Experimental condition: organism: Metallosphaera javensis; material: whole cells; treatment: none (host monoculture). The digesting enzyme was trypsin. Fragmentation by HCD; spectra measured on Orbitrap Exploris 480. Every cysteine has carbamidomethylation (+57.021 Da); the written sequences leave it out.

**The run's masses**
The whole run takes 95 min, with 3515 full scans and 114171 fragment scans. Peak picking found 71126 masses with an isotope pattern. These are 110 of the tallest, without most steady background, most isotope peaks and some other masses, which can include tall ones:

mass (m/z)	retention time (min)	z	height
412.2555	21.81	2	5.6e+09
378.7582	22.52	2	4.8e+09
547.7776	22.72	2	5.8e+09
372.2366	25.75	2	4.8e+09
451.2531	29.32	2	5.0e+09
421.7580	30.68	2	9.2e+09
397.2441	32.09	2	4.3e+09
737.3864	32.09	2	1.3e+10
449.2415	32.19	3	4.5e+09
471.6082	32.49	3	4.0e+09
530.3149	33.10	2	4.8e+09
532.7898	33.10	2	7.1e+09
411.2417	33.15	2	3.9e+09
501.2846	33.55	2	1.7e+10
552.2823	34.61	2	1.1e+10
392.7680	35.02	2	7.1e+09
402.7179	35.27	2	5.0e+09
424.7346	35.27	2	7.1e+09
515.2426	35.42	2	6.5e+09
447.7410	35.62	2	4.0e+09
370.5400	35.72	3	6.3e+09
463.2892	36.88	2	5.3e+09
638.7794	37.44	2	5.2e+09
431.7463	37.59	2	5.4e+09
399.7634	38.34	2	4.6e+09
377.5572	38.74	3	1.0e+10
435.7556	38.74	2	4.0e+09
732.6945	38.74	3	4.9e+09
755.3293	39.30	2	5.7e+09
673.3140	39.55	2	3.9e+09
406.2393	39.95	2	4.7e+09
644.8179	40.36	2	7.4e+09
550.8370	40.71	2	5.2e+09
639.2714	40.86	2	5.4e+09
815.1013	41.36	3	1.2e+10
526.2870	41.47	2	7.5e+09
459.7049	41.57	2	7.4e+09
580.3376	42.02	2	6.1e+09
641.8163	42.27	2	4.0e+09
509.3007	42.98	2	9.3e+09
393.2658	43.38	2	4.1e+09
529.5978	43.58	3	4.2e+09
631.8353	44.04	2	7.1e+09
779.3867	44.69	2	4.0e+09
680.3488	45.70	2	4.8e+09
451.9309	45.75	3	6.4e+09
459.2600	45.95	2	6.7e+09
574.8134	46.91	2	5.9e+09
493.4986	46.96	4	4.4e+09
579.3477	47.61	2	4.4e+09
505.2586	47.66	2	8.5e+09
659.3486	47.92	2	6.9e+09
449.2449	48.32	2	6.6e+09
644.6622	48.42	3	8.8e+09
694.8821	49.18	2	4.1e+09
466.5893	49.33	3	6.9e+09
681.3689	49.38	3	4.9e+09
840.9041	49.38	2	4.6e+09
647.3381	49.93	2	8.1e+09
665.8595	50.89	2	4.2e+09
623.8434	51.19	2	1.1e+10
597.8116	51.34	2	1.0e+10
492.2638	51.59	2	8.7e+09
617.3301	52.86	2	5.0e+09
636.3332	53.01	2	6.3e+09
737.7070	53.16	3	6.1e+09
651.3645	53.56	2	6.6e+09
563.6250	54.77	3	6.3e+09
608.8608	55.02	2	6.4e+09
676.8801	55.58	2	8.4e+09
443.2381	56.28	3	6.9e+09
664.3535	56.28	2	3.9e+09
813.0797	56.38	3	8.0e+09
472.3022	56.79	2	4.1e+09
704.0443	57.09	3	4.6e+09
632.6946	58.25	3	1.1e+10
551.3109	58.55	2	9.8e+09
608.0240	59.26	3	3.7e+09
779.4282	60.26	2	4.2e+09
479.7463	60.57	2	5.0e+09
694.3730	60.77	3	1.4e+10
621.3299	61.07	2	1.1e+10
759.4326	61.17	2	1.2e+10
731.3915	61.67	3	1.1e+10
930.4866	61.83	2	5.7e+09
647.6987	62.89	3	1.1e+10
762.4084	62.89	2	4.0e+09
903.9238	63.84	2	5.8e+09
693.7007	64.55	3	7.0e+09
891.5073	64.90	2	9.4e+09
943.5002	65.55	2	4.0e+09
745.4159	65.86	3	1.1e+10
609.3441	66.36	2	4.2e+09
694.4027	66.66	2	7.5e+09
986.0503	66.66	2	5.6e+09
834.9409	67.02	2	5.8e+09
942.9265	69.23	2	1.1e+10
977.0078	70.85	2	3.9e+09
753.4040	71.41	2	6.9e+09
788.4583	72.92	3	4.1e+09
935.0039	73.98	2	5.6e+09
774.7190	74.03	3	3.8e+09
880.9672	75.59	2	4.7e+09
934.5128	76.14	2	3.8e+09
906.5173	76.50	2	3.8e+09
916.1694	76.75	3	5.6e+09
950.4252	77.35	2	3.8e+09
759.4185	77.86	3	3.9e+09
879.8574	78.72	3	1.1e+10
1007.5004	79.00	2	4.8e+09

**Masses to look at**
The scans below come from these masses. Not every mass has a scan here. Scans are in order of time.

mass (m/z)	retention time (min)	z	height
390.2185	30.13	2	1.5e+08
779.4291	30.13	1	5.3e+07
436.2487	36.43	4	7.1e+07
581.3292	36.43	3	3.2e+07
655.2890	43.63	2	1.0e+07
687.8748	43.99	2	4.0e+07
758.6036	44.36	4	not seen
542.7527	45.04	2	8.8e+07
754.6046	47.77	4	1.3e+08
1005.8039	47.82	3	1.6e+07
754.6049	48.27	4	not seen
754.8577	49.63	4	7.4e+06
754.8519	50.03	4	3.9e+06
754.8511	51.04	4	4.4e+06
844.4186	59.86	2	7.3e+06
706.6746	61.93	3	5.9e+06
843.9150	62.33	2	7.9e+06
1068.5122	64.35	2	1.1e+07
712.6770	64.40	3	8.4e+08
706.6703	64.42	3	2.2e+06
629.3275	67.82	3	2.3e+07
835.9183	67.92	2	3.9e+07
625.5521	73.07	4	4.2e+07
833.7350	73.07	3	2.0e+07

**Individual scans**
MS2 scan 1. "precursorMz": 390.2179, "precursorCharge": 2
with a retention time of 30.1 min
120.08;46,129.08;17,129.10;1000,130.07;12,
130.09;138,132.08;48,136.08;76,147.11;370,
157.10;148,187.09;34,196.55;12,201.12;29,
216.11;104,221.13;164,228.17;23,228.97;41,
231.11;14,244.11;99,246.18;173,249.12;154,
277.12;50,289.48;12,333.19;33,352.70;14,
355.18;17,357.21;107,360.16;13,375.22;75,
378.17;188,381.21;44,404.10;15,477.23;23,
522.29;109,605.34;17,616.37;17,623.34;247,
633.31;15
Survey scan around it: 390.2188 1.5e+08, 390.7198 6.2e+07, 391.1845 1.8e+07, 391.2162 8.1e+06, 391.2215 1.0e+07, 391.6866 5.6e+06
Possible peptides:
1) GVTFEVK (confidence 0.99)
What each peak is: 129.10 (a2), 147.11 (y1), 623.34 (y5), 378.17 (internal-TFE), 246.18 (y2), 221.13 (internal-TF-CO), 249.12 (internal-TF), 157.10 (b2), 130.09 (y1-NH3), 522.29 (y4), 357.21 (y3-H2O), 375.22 (y3), 277.12 (internal-FE), 120.08 (Imm-F), 381.21 (prec-H2O++), 201.12 (internal-VT), 477.23 (internal-VTFE), 228.17 (y2-H2O), 605.34 (y5-H2O), 352.70 (y6-H2O++), 231.11 (internal-TF-H2O)

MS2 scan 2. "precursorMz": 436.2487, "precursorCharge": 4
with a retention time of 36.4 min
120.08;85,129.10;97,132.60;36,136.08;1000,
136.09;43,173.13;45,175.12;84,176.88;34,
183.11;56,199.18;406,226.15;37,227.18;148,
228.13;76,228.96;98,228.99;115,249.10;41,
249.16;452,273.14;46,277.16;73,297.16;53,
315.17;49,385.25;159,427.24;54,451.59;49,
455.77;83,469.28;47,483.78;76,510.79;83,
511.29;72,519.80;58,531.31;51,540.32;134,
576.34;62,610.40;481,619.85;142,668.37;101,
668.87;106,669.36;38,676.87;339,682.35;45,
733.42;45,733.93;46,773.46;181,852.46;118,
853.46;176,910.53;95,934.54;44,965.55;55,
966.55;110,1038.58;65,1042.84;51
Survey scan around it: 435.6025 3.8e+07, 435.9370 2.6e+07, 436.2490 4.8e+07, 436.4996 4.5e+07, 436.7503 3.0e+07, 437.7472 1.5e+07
Possible peptides:
1) LYLNSLQHYPKPLR (confidence 0.99)
What each peak is: 136.08 (Imm-Y), 610.40 (y5), 249.16 (a2), 676.87 (y11++), 773.46 (y6), 385.25 (y3), 619.85 (y10++), 668.87 (y11-NH3++ M+1), 668.37 (y11-NH3++), 910.53 (y7), 175.12 (y1), 455.77 (y7++), 228.13 (internal-LN), 277.16 (b2), 511.29 (y8-NH3++), 1038.58 (y8), 576.34 (y9++), 519.80 (y8++), 297.16 (internal-LNS-H2O), 315.17 (internal-LNS), 451.59 (y11+++), 733.42 (y12++), 136.09 (y2-NH3++), 226.15 (internal-PK)

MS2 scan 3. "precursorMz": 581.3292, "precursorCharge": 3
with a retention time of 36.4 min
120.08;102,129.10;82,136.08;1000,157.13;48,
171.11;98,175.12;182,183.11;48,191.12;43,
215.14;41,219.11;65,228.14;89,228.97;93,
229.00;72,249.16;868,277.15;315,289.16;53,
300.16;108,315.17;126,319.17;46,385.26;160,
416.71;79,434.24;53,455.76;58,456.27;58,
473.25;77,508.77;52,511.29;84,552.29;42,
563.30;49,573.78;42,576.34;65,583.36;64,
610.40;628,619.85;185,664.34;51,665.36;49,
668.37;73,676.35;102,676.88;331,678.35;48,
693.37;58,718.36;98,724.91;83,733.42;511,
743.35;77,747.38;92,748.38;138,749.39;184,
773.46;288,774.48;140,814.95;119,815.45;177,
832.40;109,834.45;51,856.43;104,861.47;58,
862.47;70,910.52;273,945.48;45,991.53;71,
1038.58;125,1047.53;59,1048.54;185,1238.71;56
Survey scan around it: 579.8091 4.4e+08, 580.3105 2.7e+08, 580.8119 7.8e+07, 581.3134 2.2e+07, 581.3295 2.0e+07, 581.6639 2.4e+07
Same neutral mass as scan 2, at another charge and at about the same time. Shared peaks include that scan's y6, y7, y7++, y8, y9++, y10++, y11++ and y12++.
Possible peptides:
1) LYLNSLQHYPKPLR (confidence 0.99)
What each peak is: 136.08 (Imm-Y), 249.16 (a2), 610.40 (y5), 733.42 (y12++), 676.88 (y11++), 277.15 (b2), 773.46 (y6), 910.52 (y7), 619.85 (y10++), 175.12 (y1), 815.45 (y13++ M+1), 385.26 (y3), 315.17 (internal-LNS), 1038.58 (y8), 814.95 (y13++), 228.14 (internal-LN), 511.29 (y8-NH3++), 724.91 (y12-NH3++), 668.37 (y11-NH3++), 576.34 (y9++), 455.76 (y7++), 1238.71 (y10)

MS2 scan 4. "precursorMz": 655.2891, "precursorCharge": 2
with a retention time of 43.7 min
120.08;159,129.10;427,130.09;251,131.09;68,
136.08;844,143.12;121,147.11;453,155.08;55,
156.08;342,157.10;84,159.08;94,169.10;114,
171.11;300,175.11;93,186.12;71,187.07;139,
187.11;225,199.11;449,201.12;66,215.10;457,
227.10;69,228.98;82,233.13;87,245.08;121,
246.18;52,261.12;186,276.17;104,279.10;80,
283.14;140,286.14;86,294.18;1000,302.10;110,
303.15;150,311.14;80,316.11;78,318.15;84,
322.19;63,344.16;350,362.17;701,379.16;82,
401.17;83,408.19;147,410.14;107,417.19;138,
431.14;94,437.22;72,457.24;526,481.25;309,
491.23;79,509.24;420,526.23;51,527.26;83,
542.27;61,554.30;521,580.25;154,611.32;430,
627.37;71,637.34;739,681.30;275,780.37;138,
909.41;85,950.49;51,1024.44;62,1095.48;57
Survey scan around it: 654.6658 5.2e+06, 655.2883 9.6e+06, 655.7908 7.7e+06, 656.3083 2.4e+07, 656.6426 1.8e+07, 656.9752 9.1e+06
Possible peptides:
1) VDADEVTYNFH (confidence 0.99)
What each peak is: 136.08 (Imm-Y), 215.10 (b2), 156.08 (y1), 681.30 (y5), 187.11 (a2), 120.08 (Imm-F), 580.25 (y4), 303.15 (y2), 780.37 (y6), 417.19 (y3), 302.10 (internal-DAD), 431.14 (internal-DADE), 286.14 (b3), 909.41 (y7), 401.17 (b4), 316.11 (internal-ADE), 1024.44 (y8), 1095.48 (y9), 526.23 (internal-TYNF)

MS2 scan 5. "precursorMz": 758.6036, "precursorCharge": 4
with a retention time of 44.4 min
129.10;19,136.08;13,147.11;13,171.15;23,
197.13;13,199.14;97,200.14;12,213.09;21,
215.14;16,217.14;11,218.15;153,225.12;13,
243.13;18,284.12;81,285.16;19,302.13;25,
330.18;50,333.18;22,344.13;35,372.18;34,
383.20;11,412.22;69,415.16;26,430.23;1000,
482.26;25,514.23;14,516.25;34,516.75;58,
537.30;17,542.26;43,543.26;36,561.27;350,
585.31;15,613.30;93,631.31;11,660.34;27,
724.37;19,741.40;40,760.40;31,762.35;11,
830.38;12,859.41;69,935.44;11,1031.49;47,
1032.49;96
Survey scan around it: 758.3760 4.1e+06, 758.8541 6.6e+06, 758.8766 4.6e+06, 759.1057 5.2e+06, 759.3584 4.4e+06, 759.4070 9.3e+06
Possible peptides:
1) SLHENEANKW[Oxidation]YGVDLNTGQPTDNWAR (confidence 0.25)
2) SLH[Oxidation]ENEANKWYGVDLNTGQPTDNWAR (confidence 0.05)
What each peak is, assuming the first: 859.41 (y7), 514.23 (y9-NH3++), 136.08 (Imm-Y), 830.38 (b14++), 762.35 (y6), 935.44 (b16-NH3++)

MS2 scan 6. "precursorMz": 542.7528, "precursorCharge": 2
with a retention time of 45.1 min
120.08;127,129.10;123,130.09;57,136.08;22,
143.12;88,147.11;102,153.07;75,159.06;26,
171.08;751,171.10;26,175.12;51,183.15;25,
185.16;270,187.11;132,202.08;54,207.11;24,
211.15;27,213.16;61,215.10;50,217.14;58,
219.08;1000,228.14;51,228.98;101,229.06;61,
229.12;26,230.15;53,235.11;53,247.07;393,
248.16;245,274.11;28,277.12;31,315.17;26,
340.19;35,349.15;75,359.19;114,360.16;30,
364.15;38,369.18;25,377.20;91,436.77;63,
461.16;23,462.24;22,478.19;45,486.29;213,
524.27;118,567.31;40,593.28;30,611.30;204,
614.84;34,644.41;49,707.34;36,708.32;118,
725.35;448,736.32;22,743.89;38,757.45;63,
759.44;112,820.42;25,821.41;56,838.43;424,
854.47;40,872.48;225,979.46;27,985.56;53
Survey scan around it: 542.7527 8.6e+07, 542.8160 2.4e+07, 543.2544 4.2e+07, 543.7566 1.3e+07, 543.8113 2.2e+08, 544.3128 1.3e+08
Possible peptides:
1) DMLNSFETK (confidence 0.99)
What each peak is: 219.08 (a2), 725.35 (y6), 838.43 (y7), 247.07 (b2), 248.16 (y2), 611.30 (y5), 120.08 (Imm-F), 129.10 (y1-H2O), 524.27 (y4), 708.32 (y6-NH3), 359.19 (y3-H2O), 147.11 (y1), 377.20 (y3), 349.15 (internal-NSF), 229.06 (b2-H2O), 130.09 (y1-NH3), 821.41 (y7-NH3), 202.08 (internal-NS), 230.15 (y2-H2O), 235.11 (internal-SF), 228.14 (internal-LN), 478.19 (internal-NSFE), 364.15 (internal-SFE), 707.34 (y6-H2O), 277.12 (internal-FE), 360.16 (b3), 315.17 (internal-LNS), 820.42 (y7-H2O), 207.11 (internal-SF-CO)

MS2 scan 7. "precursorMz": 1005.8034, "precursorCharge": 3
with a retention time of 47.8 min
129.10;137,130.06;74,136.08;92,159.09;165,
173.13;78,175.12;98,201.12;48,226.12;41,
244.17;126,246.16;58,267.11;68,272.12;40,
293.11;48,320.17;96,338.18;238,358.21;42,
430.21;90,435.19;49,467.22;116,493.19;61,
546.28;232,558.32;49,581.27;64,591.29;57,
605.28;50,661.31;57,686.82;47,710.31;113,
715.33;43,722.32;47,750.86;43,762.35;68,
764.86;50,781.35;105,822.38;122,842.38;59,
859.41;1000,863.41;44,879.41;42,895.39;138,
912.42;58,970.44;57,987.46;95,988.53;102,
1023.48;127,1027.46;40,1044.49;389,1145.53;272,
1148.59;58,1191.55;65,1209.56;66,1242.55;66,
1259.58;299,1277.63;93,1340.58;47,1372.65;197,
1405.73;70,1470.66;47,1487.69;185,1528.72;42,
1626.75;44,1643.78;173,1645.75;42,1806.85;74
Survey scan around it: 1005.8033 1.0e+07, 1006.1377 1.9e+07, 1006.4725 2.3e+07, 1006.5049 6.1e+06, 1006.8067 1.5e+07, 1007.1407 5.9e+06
Possible peptides:
1) SLHENEANKWYGVDLNTGQPTDNWAR (confidence 0.99)
What each peak is: 859.41 (y7), 1044.49 (y9), 1259.58 (y11), 1145.53 (y10), 338.18 (b3), 546.28 (y4), 1487.69 (y13), 159.09 (Imm-W), 895.39 (b8), 1023.48 (b9), 822.38 (b14++), 467.22 (b4), 710.31 (b6), 781.35 (b7), 175.12 (y1), 320.17 (b3-H2O), 987.46 (y8), 136.08 (Imm-Y), 430.21 (y7++), 173.13 (a2), 1806.85 (y16), 762.35 (y6), 267.11 (internal-HE), 1242.55 (y11-NH3), 1209.56 (b10), 1191.55 (b10-H2O), 581.27 (b5), 842.38 (y7-NH3), 246.16 (y2), 970.44 (y8-NH3), 661.31 (y5), 764.86 (b13++), 605.28 (b10++), 435.19 (internal-YGVD), 201.12 (b2), 1470.66 (y13-NH3), 686.82 (b11++), 715.33 (b12++), 1528.72 (b13), 226.12 (internal-QP), 272.12 (internal-GVD), 1027.46 (y9-NH3)

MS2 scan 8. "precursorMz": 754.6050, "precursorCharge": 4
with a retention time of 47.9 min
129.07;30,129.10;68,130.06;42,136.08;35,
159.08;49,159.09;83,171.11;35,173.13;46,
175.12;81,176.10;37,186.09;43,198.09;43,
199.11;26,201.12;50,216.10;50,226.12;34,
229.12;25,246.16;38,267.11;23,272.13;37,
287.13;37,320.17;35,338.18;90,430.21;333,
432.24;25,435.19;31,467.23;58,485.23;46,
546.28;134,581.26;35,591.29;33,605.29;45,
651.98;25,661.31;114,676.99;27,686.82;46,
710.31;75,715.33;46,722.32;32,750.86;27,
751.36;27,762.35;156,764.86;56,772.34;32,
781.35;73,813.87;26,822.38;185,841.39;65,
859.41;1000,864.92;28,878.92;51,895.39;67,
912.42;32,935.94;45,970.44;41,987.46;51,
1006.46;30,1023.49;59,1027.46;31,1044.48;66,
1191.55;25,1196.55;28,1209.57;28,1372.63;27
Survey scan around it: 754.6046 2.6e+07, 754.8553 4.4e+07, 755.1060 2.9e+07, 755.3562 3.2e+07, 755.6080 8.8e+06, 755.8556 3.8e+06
Same neutral mass as scan 7, at another charge and at about the same time. The peaks in common include scan 7's y2, y4, y5, y6, y7, y7++, y8 and y9.
Possible peptides:
1) SLHENEANKWYGVDLNTGQPTDNWAR (confidence 0.99)
What each peak is: 859.41 (y7), 430.21 (y7++), 822.38 (b14++), 762.35 (y6), 546.28 (y4), 661.31 (y5), 338.18 (b3), 159.09 (Imm-W), 175.12 (y1), 710.31 (b6), 781.35 (b7), 895.39 (b8), 1044.48 (y9), 841.39 (y7-H2O), 1023.49 (b9), 467.23 (b4), 764.86 (b13++), 878.92 (b15++), 987.46 (y8), 201.12 (b2), 216.10 (internal-NT), 159.08 (internal-TG), 485.23 (y8-H2O++), 715.33 (b12++), 173.13 (a2), 686.82 (b11++), 935.94 (b16++), 605.29 (b10++), 198.09 (internal-NT-H2O), 186.09 (internal-AN), 970.44 (y8-NH3), 246.16 (y2), 287.13 (internal-TGQ), 272.13 (internal-GVD), 171.11 (internal-PT-CO), 320.17 (b3-H2O), 136.08 (Imm-Y), 581.26 (b5), 226.12 (internal-QP), 435.19 (internal-YGVD), 1027.46 (y9-NH3), 1006.46 (b9-NH3), 1209.57 (b10), 1372.63 (b11), 676.99 (b18+++), 199.11 (internal-PT), 813.87 (b14-NH3++), 229.12 (internal-DL), 432.24 (y3), 1191.55 (b10-H2O), 267.11 (internal-HE)

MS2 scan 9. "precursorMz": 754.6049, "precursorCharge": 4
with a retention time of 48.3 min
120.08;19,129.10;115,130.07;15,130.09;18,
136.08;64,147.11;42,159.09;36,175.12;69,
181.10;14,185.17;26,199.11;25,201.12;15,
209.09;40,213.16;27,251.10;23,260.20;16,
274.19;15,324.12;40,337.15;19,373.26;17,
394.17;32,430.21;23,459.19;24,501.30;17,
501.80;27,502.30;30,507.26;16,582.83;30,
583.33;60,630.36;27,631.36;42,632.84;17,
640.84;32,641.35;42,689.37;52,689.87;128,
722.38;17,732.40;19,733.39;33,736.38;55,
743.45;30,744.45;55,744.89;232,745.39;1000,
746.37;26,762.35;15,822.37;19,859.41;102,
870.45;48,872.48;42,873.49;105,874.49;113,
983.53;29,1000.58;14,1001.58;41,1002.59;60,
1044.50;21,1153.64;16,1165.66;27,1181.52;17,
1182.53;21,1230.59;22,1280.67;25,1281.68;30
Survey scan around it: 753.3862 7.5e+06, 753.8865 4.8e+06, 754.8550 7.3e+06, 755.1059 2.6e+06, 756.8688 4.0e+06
The same precursor as scan 8 and at about the same time. The peaks in common include scan 8's b2, b14++, y1, y6, y7, y7++ and y9.
Possible peptides:
1) SLHENEANKWYGVDLNTGQPTDNWAR (confidence 0.60)
What each peak is: 859.41 (y7), 175.12 (y1), 136.08 (Imm-Y), 159.09 (Imm-W), 430.21 (y7++), 1044.50 (y9), 822.37 (b14++), 762.35 (y6), 201.12 (b2)

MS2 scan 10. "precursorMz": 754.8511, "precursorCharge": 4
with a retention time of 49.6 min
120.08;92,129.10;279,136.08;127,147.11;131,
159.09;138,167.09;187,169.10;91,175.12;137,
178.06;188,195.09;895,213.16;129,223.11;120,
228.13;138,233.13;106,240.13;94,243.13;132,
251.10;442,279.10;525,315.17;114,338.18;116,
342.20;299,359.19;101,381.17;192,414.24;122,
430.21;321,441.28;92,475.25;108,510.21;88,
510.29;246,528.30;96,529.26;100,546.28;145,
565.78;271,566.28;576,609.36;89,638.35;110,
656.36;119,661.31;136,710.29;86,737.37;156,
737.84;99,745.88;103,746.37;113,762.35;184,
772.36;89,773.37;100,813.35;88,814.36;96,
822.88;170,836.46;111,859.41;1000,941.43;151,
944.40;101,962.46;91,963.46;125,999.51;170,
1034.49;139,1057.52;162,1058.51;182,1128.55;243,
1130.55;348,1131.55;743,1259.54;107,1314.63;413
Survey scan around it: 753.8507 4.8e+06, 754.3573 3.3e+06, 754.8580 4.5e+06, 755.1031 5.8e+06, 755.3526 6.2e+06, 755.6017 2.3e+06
Possible peptides:
1) SLHEN[Deamidated]EANKWYGVDLNTGQPTDNWAR (confidence 0.35)
2) SLHENEAN[Deamidated]KWYGVDLNTGQPTDNWAR (confidence 0.35)
3) SLHENEANKWYGVDLN[Deamidated]TGQPTDNWAR (confidence 0.10)
What each peak is, assuming the first: 859.41 (y7), 430.21 (y7++), 762.35 (y6), 822.88 (b14++), 546.28 (y4), 159.09 (Imm-W), 175.12 (y1), 661.31 (y5), 136.08 (Imm-Y), 338.18 (b3), 814.36 (b14-NH3++)

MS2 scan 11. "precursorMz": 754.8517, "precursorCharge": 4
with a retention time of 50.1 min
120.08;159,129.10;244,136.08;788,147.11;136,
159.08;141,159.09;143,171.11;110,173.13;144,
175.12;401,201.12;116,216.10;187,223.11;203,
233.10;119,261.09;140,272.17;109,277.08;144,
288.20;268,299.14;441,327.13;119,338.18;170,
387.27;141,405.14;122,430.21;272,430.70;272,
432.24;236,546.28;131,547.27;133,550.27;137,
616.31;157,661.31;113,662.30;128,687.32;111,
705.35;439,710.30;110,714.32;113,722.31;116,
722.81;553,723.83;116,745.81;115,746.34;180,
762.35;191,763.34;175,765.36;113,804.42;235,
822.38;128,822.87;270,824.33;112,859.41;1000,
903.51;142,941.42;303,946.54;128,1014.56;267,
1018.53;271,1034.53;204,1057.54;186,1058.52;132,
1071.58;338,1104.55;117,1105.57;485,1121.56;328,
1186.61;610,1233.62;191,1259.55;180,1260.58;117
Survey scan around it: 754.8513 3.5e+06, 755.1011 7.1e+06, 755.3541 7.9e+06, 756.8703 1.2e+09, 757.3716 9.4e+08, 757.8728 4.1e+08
Possible peptides:
1) SLHENEAN[Deamidated]KWYGVDLNTGQPTDNWAR (confidence 0.45)
2) SLHEN[Deamidated]EANKWYGVDLNTGQPTDNWAR (confidence 0.45)
What each peak is, assuming the first: 859.41 (y7), 136.08 (Imm-Y), 175.12 (y1), 430.70 (y7++ M+1), 430.21 (y7++), 822.87 (b14++), 432.24 (y3), 762.35 (y6), 763.34 (b7-H2O), 338.18 (b3), 173.13 (a2), 159.09 (Imm-W), 546.28 (y4), 201.12 (b2), 661.31 (y5), 765.36 (b13++), 687.32 (b11++)

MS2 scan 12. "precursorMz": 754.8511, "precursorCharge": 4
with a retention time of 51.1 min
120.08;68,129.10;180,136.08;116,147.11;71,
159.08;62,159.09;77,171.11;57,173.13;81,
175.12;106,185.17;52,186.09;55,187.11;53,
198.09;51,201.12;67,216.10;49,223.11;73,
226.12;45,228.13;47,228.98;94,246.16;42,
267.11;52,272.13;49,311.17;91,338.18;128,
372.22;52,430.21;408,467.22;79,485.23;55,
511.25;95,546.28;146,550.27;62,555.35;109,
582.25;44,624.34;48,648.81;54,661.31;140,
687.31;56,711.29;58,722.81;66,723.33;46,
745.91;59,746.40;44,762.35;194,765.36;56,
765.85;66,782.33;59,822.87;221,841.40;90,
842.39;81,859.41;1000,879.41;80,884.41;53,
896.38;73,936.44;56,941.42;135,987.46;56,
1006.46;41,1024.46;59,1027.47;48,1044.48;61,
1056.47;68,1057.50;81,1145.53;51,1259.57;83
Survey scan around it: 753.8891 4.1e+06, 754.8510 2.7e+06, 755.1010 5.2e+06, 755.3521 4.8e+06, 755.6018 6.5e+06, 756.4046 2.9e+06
Relative to scan 8, the neutral mass is about 0.98 Da heavier. The peaks in common include that scan's y2, y4, y5, y6, y7, y7++, y8 and y9. Moved by the same mass: scan 8's b5 to 582.25, b6 to 711.29, b7 to 782.33, b8 to 896.38, b9 to 1024.46.
Possible peptides:
1) SLHEN[Deamidated]EANKWYGVDLNTGQPTDNWAR (confidence 0.98)
What each peak is: 859.41 (y7), 430.21 (y7++), 822.87 (b14++), 762.35 (y6), 546.28 (y4), 661.31 (y5), 338.18 (b3), 136.08 (Imm-Y), 175.12 (y1), 841.40 (y7-H2O), 1259.57 (y11), 173.13 (a2), 842.39 (y7-NH3), 879.41 (b15++), 467.22 (b4), 159.09 (Imm-W), 896.38 (b8), 201.12 (b2), 159.08 (internal-TG), 1044.48 (y9), 782.33 (b7), 1024.46 (b9), 711.29 (b6), 687.31 (b11++), 987.46 (y8), 936.44 (b16++), 765.36 (b13++), 186.09 (internal-AN), 485.23 (y8-H2O++), 267.11 (internal-HE), 1145.53 (y10), 198.09 (internal-NT-H2O), 216.10 (internal-NT), 1027.47 (y9-NH3), 228.13 (internal-LN), 226.12 (internal-QP), 582.25 (b5), 246.16 (y2), 1006.46 (b9-H2O)

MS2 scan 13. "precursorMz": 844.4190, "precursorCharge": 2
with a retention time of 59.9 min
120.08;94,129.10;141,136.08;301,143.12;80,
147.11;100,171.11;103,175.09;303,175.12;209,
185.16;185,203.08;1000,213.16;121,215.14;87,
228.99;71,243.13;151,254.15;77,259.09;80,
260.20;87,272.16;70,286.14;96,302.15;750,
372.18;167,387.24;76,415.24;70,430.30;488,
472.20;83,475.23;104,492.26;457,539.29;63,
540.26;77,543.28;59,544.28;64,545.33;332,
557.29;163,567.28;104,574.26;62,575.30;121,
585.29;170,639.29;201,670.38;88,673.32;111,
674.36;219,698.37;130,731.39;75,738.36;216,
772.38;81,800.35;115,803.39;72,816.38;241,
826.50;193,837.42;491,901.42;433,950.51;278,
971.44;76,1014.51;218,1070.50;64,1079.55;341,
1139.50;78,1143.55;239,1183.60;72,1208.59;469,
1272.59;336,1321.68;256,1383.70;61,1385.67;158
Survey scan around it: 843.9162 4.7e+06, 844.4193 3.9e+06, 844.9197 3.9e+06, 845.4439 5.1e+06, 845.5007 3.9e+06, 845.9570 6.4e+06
Possible peptides:
1) MAVIEEIYVM[Oxidation]PGYR selected as M+1 (confidence 0.99)
What each peak is: 203.08 (b2), 302.15 (b3), 837.42 (y7-CH4SO), 1208.59 (y10-CH4SO), 492.26 (y4), 901.42 (y7), 1079.55 (y9-CH4SO), 1272.59 (y10), 175.09 (a2), 136.08 (Imm-Y), 950.51 (y8-CH4SO), 1321.68 (y11-CH4SO), 1143.55 (y9), 674.36 (y6-CH4SO), 1014.51 (y8), 738.36 (y6), 175.12 (y1), 639.29 (y5), 185.16 (internal-VI-CO), 372.18 (internal-IEE), 1385.67 (y11), 243.13 (internal-IE), 213.16 (internal-VI), 575.30 (y5-CH4SO), 673.32 (b6), 475.23 (y4-NH3), 171.11 (internal-AV), 215.14 (internal-IE-CO), 259.09 (internal-EE), 143.12 (internal-AV-CO), 387.24 (a4), 415.24 (b4), 544.28 (b5)

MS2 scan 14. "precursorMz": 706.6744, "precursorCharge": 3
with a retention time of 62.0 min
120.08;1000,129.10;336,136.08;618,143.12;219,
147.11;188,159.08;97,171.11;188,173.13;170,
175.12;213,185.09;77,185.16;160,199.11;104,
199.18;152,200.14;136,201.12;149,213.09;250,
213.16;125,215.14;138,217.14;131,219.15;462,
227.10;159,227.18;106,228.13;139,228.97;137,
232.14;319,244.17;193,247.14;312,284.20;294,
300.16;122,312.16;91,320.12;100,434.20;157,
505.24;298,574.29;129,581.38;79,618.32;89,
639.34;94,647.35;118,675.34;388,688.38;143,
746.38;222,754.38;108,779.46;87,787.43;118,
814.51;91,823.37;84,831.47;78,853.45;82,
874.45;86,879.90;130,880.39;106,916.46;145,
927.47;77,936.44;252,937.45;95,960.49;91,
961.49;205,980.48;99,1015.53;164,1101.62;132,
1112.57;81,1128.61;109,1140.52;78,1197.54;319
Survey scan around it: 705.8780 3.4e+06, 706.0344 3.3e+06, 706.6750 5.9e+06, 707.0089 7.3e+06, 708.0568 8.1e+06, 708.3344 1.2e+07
Possible peptides:
1) VFLLD[Dehydrated]DHVGCSFAGLASDGR (confidence 0.35)
2) VFLLDD[Dehydrated]HVGCSFAGLASDGR (confidence 0.35)
3) VFLID[Dehydrated]DHVGCSFAGLASDGR (confidence 0.15)
What each peak is, assuming the first: 120.08 (Imm-F), 219.15 (a2), 675.34 (y7), 232.14 (y2), 1197.54 (y12), 247.14 (b2), 505.24 (y5), 936.44 (y18++), 746.38 (y8), 175.12 (y1), 434.20 (y4), 879.90 (y17++), 980.48 (y10), 960.49 (b9-H2O), 618.32 (y6), 1140.52 (y11)

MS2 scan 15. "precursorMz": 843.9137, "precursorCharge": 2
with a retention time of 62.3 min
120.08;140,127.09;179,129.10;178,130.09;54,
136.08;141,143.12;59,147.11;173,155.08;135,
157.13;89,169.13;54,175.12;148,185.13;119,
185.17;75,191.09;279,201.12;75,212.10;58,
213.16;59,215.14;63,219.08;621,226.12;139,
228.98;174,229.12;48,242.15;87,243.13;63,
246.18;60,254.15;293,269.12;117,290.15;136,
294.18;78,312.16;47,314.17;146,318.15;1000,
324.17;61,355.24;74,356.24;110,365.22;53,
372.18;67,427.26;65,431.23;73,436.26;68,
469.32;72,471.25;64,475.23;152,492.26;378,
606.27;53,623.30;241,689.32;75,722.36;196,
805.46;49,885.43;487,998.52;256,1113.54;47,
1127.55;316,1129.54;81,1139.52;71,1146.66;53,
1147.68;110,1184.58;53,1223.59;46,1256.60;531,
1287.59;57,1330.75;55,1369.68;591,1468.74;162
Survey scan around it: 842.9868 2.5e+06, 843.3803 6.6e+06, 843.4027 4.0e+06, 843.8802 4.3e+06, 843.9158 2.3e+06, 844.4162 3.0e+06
Possible peptides:
1) M[Oxidation]AVIEEIYVMPGYR (confidence 0.99)
What each peak is: 318.15 (b3), 219.08 (b2), 1369.68 (y11), 1256.60 (y10), 885.43 (y7), 492.26 (y4), 1127.55 (y9), 254.15 (b3-CH4SO), 191.09 (a2), 998.52 (y8), 623.30 (y5), 722.36 (y6), 1468.74 (y12), 475.23 (y4-NH3), 175.12 (y1), 136.08 (Imm-Y), 290.15 (a3), 155.08 (b2-CH4SO), 185.17 (internal-VI-CO), 689.32 (b6), 431.23 (b4), 372.18 (internal-IEE), 471.25 (internal-VIEE), 243.13 (internal-IE), 215.14 (internal-IE-CO), 213.16 (internal-VI), 606.27 (y5-NH3)

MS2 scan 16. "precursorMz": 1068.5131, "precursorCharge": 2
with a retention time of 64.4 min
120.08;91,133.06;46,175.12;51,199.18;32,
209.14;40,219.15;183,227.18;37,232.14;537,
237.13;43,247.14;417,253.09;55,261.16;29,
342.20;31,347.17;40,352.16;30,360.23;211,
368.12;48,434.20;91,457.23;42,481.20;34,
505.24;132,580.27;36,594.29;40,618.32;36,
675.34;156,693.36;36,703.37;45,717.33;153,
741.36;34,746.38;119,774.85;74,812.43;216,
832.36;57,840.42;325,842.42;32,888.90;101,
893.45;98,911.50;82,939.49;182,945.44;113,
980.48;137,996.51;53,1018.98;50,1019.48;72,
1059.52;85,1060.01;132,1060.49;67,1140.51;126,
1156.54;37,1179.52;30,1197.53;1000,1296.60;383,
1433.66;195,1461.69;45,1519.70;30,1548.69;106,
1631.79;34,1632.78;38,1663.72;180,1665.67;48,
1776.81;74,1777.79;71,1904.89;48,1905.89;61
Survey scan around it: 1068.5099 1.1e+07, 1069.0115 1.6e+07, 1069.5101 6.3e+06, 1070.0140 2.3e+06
Possible peptides:
1) VFLLDDHVGCSFAGLASDGR (confidence 0.80)
2) VFLIDDHVGCSFAGLASDGR (confidence 0.20)
What each peak is, assuming the first: 1197.53 (y12), 232.14 (y2), 247.14 (b2), 1296.60 (y13), 840.42 (b7), 812.43 (a7), 360.23 (b3), 1433.66 (y14), 219.15 (a2), 939.49 (b8), 1663.72 (y16), 675.34 (y7), 717.33 (y14++), 980.48 (y10), 505.24 (y5), 1060.01 (prec-NH3++), 1140.51 (y11), 746.38 (y8), 945.44 (y18++), 1548.69 (y15), 888.90 (y17++), 893.45 (y9), 434.20 (y4), 120.08 (Imm-F), 1059.52 (prec-H2O++), 911.50 (a8), 1776.81 (y17), 774.85 (y15++), 1019.48 (y19++ M+1), 1905.89 (b18 M+1), 832.36 (y16++), 253.09 (internal-DH), 996.51 (b9), 175.12 (y1), 1018.98 (y19++), 368.12 (internal-DDH), 1904.89 (b18), 1461.69 (b13), 703.37 (b6), 237.13 (internal-HV), 457.23 (internal-LLDD), 209.14 (internal-HV-CO), 347.17 (y3), 227.18 (internal-LL), 1156.54 (b10), 618.32 (y6), 1631.79 (b15), 481.20 (internal-LDDH), 199.18 (internal-LL-CO), 342.20 (internal-LLD), 352.16 (internal-DHV), 1179.52 (y12-H2O), 261.16 (internal-FL)

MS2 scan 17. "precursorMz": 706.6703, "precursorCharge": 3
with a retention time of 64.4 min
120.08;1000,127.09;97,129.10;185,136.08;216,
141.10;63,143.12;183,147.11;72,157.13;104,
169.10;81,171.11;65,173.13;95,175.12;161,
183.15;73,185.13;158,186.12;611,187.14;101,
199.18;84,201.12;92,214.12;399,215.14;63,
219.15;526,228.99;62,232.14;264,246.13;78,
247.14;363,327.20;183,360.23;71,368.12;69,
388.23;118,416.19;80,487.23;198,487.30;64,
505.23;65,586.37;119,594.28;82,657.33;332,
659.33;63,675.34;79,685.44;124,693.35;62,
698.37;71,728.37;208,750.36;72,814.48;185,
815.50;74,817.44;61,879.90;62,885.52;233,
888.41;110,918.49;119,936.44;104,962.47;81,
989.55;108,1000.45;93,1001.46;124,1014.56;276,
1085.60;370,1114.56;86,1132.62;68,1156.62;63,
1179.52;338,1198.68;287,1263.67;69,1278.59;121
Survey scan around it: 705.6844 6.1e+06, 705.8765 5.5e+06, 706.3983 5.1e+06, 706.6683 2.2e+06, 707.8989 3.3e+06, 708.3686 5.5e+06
Possible peptides: unassigned

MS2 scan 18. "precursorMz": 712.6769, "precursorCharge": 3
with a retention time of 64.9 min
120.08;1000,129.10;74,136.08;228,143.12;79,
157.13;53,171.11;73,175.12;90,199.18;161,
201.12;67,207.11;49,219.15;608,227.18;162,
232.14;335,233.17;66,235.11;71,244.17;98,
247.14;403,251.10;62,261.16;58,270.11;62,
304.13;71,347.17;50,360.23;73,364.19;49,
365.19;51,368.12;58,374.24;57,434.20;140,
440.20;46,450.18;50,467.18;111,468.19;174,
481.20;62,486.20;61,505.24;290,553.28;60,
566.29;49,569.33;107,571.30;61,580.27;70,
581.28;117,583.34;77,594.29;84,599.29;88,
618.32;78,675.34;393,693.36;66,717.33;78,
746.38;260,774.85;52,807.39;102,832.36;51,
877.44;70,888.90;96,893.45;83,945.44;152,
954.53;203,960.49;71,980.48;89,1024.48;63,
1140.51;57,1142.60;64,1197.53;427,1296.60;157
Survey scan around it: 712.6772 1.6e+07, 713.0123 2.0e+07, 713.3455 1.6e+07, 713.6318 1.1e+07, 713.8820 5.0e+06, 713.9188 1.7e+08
Possible peptides:
1) VFLLDDHVGCSFAGLASDGR (confidence 0.80)
2) VFLIDDHVGCSFAGLASDGR (confidence 0.20)
What each peak is, assuming the first: 120.08 (Imm-F), 219.15 (a2), 1197.53 (y12), 247.14 (b2), 675.34 (y7), 232.14 (y2), 505.24 (y5), 746.38 (y8), 227.18 (internal-LL), 199.18 (internal-LL-CO), 1296.60 (y13), 945.44 (y18++), 434.20 (y4), 467.18 (internal-DDHV), 807.39 (b15-H2O++), 888.90 (y17++), 175.12 (y1), 980.48 (y10), 893.45 (y9), 143.12 (internal-GL-CO), 618.32 (y6), 717.33 (y14++), 171.11 (internal-GL), 360.23 (b3), 235.11 (internal-SF), 233.17 (internal-FL-CO), 481.20 (internal-LDDH), 261.16 (internal-FL), 368.12 (internal-DDH), 1140.51 (y11), 374.24 (internal-FLL), 774.85 (y15++), 832.36 (y16++), 207.11 (internal-SF-CO)

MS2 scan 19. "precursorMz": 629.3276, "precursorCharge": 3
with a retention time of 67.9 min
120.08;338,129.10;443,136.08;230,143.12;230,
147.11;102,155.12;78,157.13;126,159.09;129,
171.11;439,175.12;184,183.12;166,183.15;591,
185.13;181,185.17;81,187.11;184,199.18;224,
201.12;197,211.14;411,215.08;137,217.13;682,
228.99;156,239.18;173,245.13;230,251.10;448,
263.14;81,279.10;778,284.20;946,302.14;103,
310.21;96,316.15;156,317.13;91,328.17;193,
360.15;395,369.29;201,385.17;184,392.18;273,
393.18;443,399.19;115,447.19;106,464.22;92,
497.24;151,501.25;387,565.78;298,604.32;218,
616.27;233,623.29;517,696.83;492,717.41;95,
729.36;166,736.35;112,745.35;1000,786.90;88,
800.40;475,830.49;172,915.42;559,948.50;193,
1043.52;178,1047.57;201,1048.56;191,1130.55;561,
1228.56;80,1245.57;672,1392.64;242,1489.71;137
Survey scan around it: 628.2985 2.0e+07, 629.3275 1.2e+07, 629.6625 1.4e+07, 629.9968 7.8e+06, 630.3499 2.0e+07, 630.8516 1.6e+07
Possible peptides:
1) LGLIPFDSKDALDYYR (confidence 0.99)
What each peak is: 745.35 (y12++), 284.20 (b3), 279.10 (internal-DY), 217.13 (internal-PF-CO), 1245.57 (y10), 183.15 (internal-IP-CO), 1130.55 (y9), 915.42 (y7), 623.29 (y10++), 696.83 (y11++), 800.40 (y6), 251.10 (internal-DY-CO), 171.11 (b2), 211.14 (internal-IP), 360.15 (internal-PFD), 501.25 (y3), 120.08 (Imm-F), 565.78 (y9++), 392.18 (y6-NH3++), 1392.64 (y11), 616.27 (y4), 136.08 (Imm-Y), 143.12 (a2), 245.13 (internal-PF), 175.12 (y1), 185.13 (internal-AL), 1043.52 (y8), 729.36 (y5), 1489.71 (y12), 157.13 (internal-AL-CO), 736.35 (y12-H2O++), 447.19 (internal-PFDS), 1228.56 (y10-NH3)

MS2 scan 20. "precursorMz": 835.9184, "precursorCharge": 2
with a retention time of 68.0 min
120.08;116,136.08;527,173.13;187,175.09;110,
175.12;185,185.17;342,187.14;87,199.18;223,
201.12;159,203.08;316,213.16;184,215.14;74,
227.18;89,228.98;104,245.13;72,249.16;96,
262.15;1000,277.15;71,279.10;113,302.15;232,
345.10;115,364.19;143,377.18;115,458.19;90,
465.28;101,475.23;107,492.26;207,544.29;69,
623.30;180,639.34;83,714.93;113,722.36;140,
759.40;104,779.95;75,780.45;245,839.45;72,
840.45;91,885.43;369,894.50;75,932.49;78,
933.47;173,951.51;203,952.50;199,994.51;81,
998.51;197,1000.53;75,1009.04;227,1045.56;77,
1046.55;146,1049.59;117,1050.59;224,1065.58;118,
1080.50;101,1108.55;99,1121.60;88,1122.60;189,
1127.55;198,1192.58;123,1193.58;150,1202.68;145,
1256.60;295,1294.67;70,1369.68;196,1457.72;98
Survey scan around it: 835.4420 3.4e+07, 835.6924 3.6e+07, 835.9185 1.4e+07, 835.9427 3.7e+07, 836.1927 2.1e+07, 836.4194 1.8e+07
Compared with scan 15, this peptide measures about 15.99 Da lighter. Shared peaks include that scan's y4, y5, y6, y7, y8, y9, y10 and y11. Moved by the same mass: scan 15's b2 to 203.08, b3 to 302.15.
Possible peptides:
1) MAVIEEIYVMPGYR (confidence 0.99)
What each peak is: 136.08 (Imm-Y), 885.43 (y7), 203.08 (b2), 1256.60 (y10), 302.15 (b3), 492.26 (y4), 1127.55 (y9), 998.51 (y8), 1369.68 (y11), 175.12 (y1), 623.30 (y5), 722.36 (y6), 175.09 (a2), 475.23 (y4-NH3)

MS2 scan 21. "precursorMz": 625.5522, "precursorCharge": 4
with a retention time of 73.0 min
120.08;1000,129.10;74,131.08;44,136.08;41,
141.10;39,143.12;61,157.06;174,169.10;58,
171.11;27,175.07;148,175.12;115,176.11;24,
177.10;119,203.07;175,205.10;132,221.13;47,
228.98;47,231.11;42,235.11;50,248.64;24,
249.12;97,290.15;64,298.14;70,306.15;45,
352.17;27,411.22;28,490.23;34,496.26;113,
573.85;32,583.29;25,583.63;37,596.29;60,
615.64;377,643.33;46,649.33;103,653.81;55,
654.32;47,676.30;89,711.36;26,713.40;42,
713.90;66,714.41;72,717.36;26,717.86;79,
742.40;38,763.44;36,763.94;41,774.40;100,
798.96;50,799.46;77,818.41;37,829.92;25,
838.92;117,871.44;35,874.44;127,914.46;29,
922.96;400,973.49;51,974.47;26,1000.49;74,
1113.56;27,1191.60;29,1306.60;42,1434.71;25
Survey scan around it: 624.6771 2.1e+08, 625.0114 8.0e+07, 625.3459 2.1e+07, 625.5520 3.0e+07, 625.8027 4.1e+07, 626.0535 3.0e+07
Possible peptides:
1) SDFGFTPAELKDEMIKWAEER (confidence 0.99)
What each peak is: 120.08 (Imm-F), 922.96 (y15++), 615.64 (y15+++), 203.07 (b2), 175.07 (a2), 205.10 (internal-FG), 874.44 (y14++), 177.10 (internal-FG-CO), 838.92 (y13++), 175.12 (y1), 649.33 (y16+++), 774.40 (y12++), 249.12 (internal-FT), 717.86 (y11++), 298.14 (internal-PAE), 596.29 (y9++), 169.10 (internal-PA), 653.81 (y10++), 973.49 (y16++), 221.13 (internal-FT-CO), 306.15 (internal-GFT), 231.11 (internal-FT-H2O), 1306.60 (y10), 141.10 (internal-PA-CO), 818.41 (y6), 583.63 (y14+++ M+1), 411.22 (internal-PAEL), 352.17 (internal-FGF), 717.36 (y18+++), 829.92 (y13-H2O++), 583.29 (y14+++), 1434.71 (y11)

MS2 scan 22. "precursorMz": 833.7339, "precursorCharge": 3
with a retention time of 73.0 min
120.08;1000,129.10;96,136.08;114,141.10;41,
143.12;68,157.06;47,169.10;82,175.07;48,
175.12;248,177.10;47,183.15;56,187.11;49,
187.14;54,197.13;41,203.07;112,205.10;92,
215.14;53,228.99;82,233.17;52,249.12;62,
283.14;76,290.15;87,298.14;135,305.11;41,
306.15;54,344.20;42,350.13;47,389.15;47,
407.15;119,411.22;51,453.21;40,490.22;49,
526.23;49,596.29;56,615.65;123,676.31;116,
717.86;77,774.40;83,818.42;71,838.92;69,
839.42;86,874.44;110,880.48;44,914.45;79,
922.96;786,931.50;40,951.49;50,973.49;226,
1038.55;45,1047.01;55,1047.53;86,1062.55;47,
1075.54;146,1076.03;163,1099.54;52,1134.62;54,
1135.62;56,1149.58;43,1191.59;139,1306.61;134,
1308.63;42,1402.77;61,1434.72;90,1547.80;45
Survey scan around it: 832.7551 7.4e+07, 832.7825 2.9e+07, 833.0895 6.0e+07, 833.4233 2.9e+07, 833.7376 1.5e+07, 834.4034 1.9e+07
Same neutral mass as scan 21, in a different charge state and at about the same time. Shared peaks include scan 21's y10, y11, y11++, y12++, y13++, y14++, y15++ and y16++.
Possible peptides:
1) SDFGFTPAELKDEMIKWAEER (confidence 0.99)
What each peak is: 120.08 (Imm-F), 922.96 (y15++), 175.12 (y1), 973.49 (y16++), 1075.54 (y18++), 1191.59 (y9), 298.14 (internal-PAE), 1306.61 (y10), 407.15 (b4), 203.07 (b2), 874.44 (y14++), 205.10 (internal-FG), 1434.72 (y11), 839.42 (y13++ M+1), 774.40 (y12++), 169.10 (internal-PA), 914.45 (y15-NH3++), 717.86 (y11++), 818.42 (y6), 838.92 (y13++), 249.12 (internal-FT), 596.29 (y9++), 1047.01 (y17++), 306.15 (internal-GFT), 411.22 (internal-PAEL), 175.07 (a2), 177.10 (internal-FG-CO), 350.13 (b3), 389.15 (b4-H2O), 1062.55 (y8), 1547.80 (y12), 1308.63 (b12), 141.10 (internal-PA-CO), 453.21 (internal-FGFT), 931.50 (y7)

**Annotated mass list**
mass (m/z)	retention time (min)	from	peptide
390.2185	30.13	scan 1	GVTFEVK
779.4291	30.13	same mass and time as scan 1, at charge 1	GVTFEVK
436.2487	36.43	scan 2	LYLNSLQHYPKPLR
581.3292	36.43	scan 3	LYLNSLQHYPKPLR
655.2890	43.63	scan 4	VDADEVTYNFH
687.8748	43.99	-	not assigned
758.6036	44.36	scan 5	SLHENEANKW[Oxidation]YGVDLNTGQPTDNWAR (only a guess)
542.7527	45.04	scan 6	DMLNSFETK
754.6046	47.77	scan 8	SLHENEANKWYGVDLNTGQPTDNWAR
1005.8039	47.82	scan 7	SLHENEANKWYGVDLNTGQPTDNWAR
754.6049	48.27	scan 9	SLHENEANKWYGVDLNTGQPTDNWAR (uncertain)
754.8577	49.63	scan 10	SLHEN[Deamidated]EANKWYGVDLNTGQPTDNWAR (only a guess)
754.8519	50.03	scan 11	SLHENEAN[Deamidated]KWYGVDLNTGQPTDNWAR (site uncertain)
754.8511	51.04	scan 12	SLHEN[Deamidated]EANKWYGVDLNTGQPTDNWAR
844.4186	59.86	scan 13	MAVIEEIYVM[Oxidation]PGYR selected as M+1
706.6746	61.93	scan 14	VFLLD[Dehydrated]DHVGCSFAGLASDGR (site uncertain)
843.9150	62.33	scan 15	M[Oxidation]AVIEEIYVMPGYR
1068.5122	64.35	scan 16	VFLLDDHVGCSFAGLASDGR (I or L uncertain)
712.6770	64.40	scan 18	VFLLDDHVGCSFAGLASDGR (I or L uncertain)
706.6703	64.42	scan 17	not assigned
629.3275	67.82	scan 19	LGLIPFDSKDALDYYR
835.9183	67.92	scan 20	MAVIEEIYVMPGYR
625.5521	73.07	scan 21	SDFGFTPAELKDEMIKWAEER
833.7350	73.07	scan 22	SDFGFTPAELKDEMIKWAEER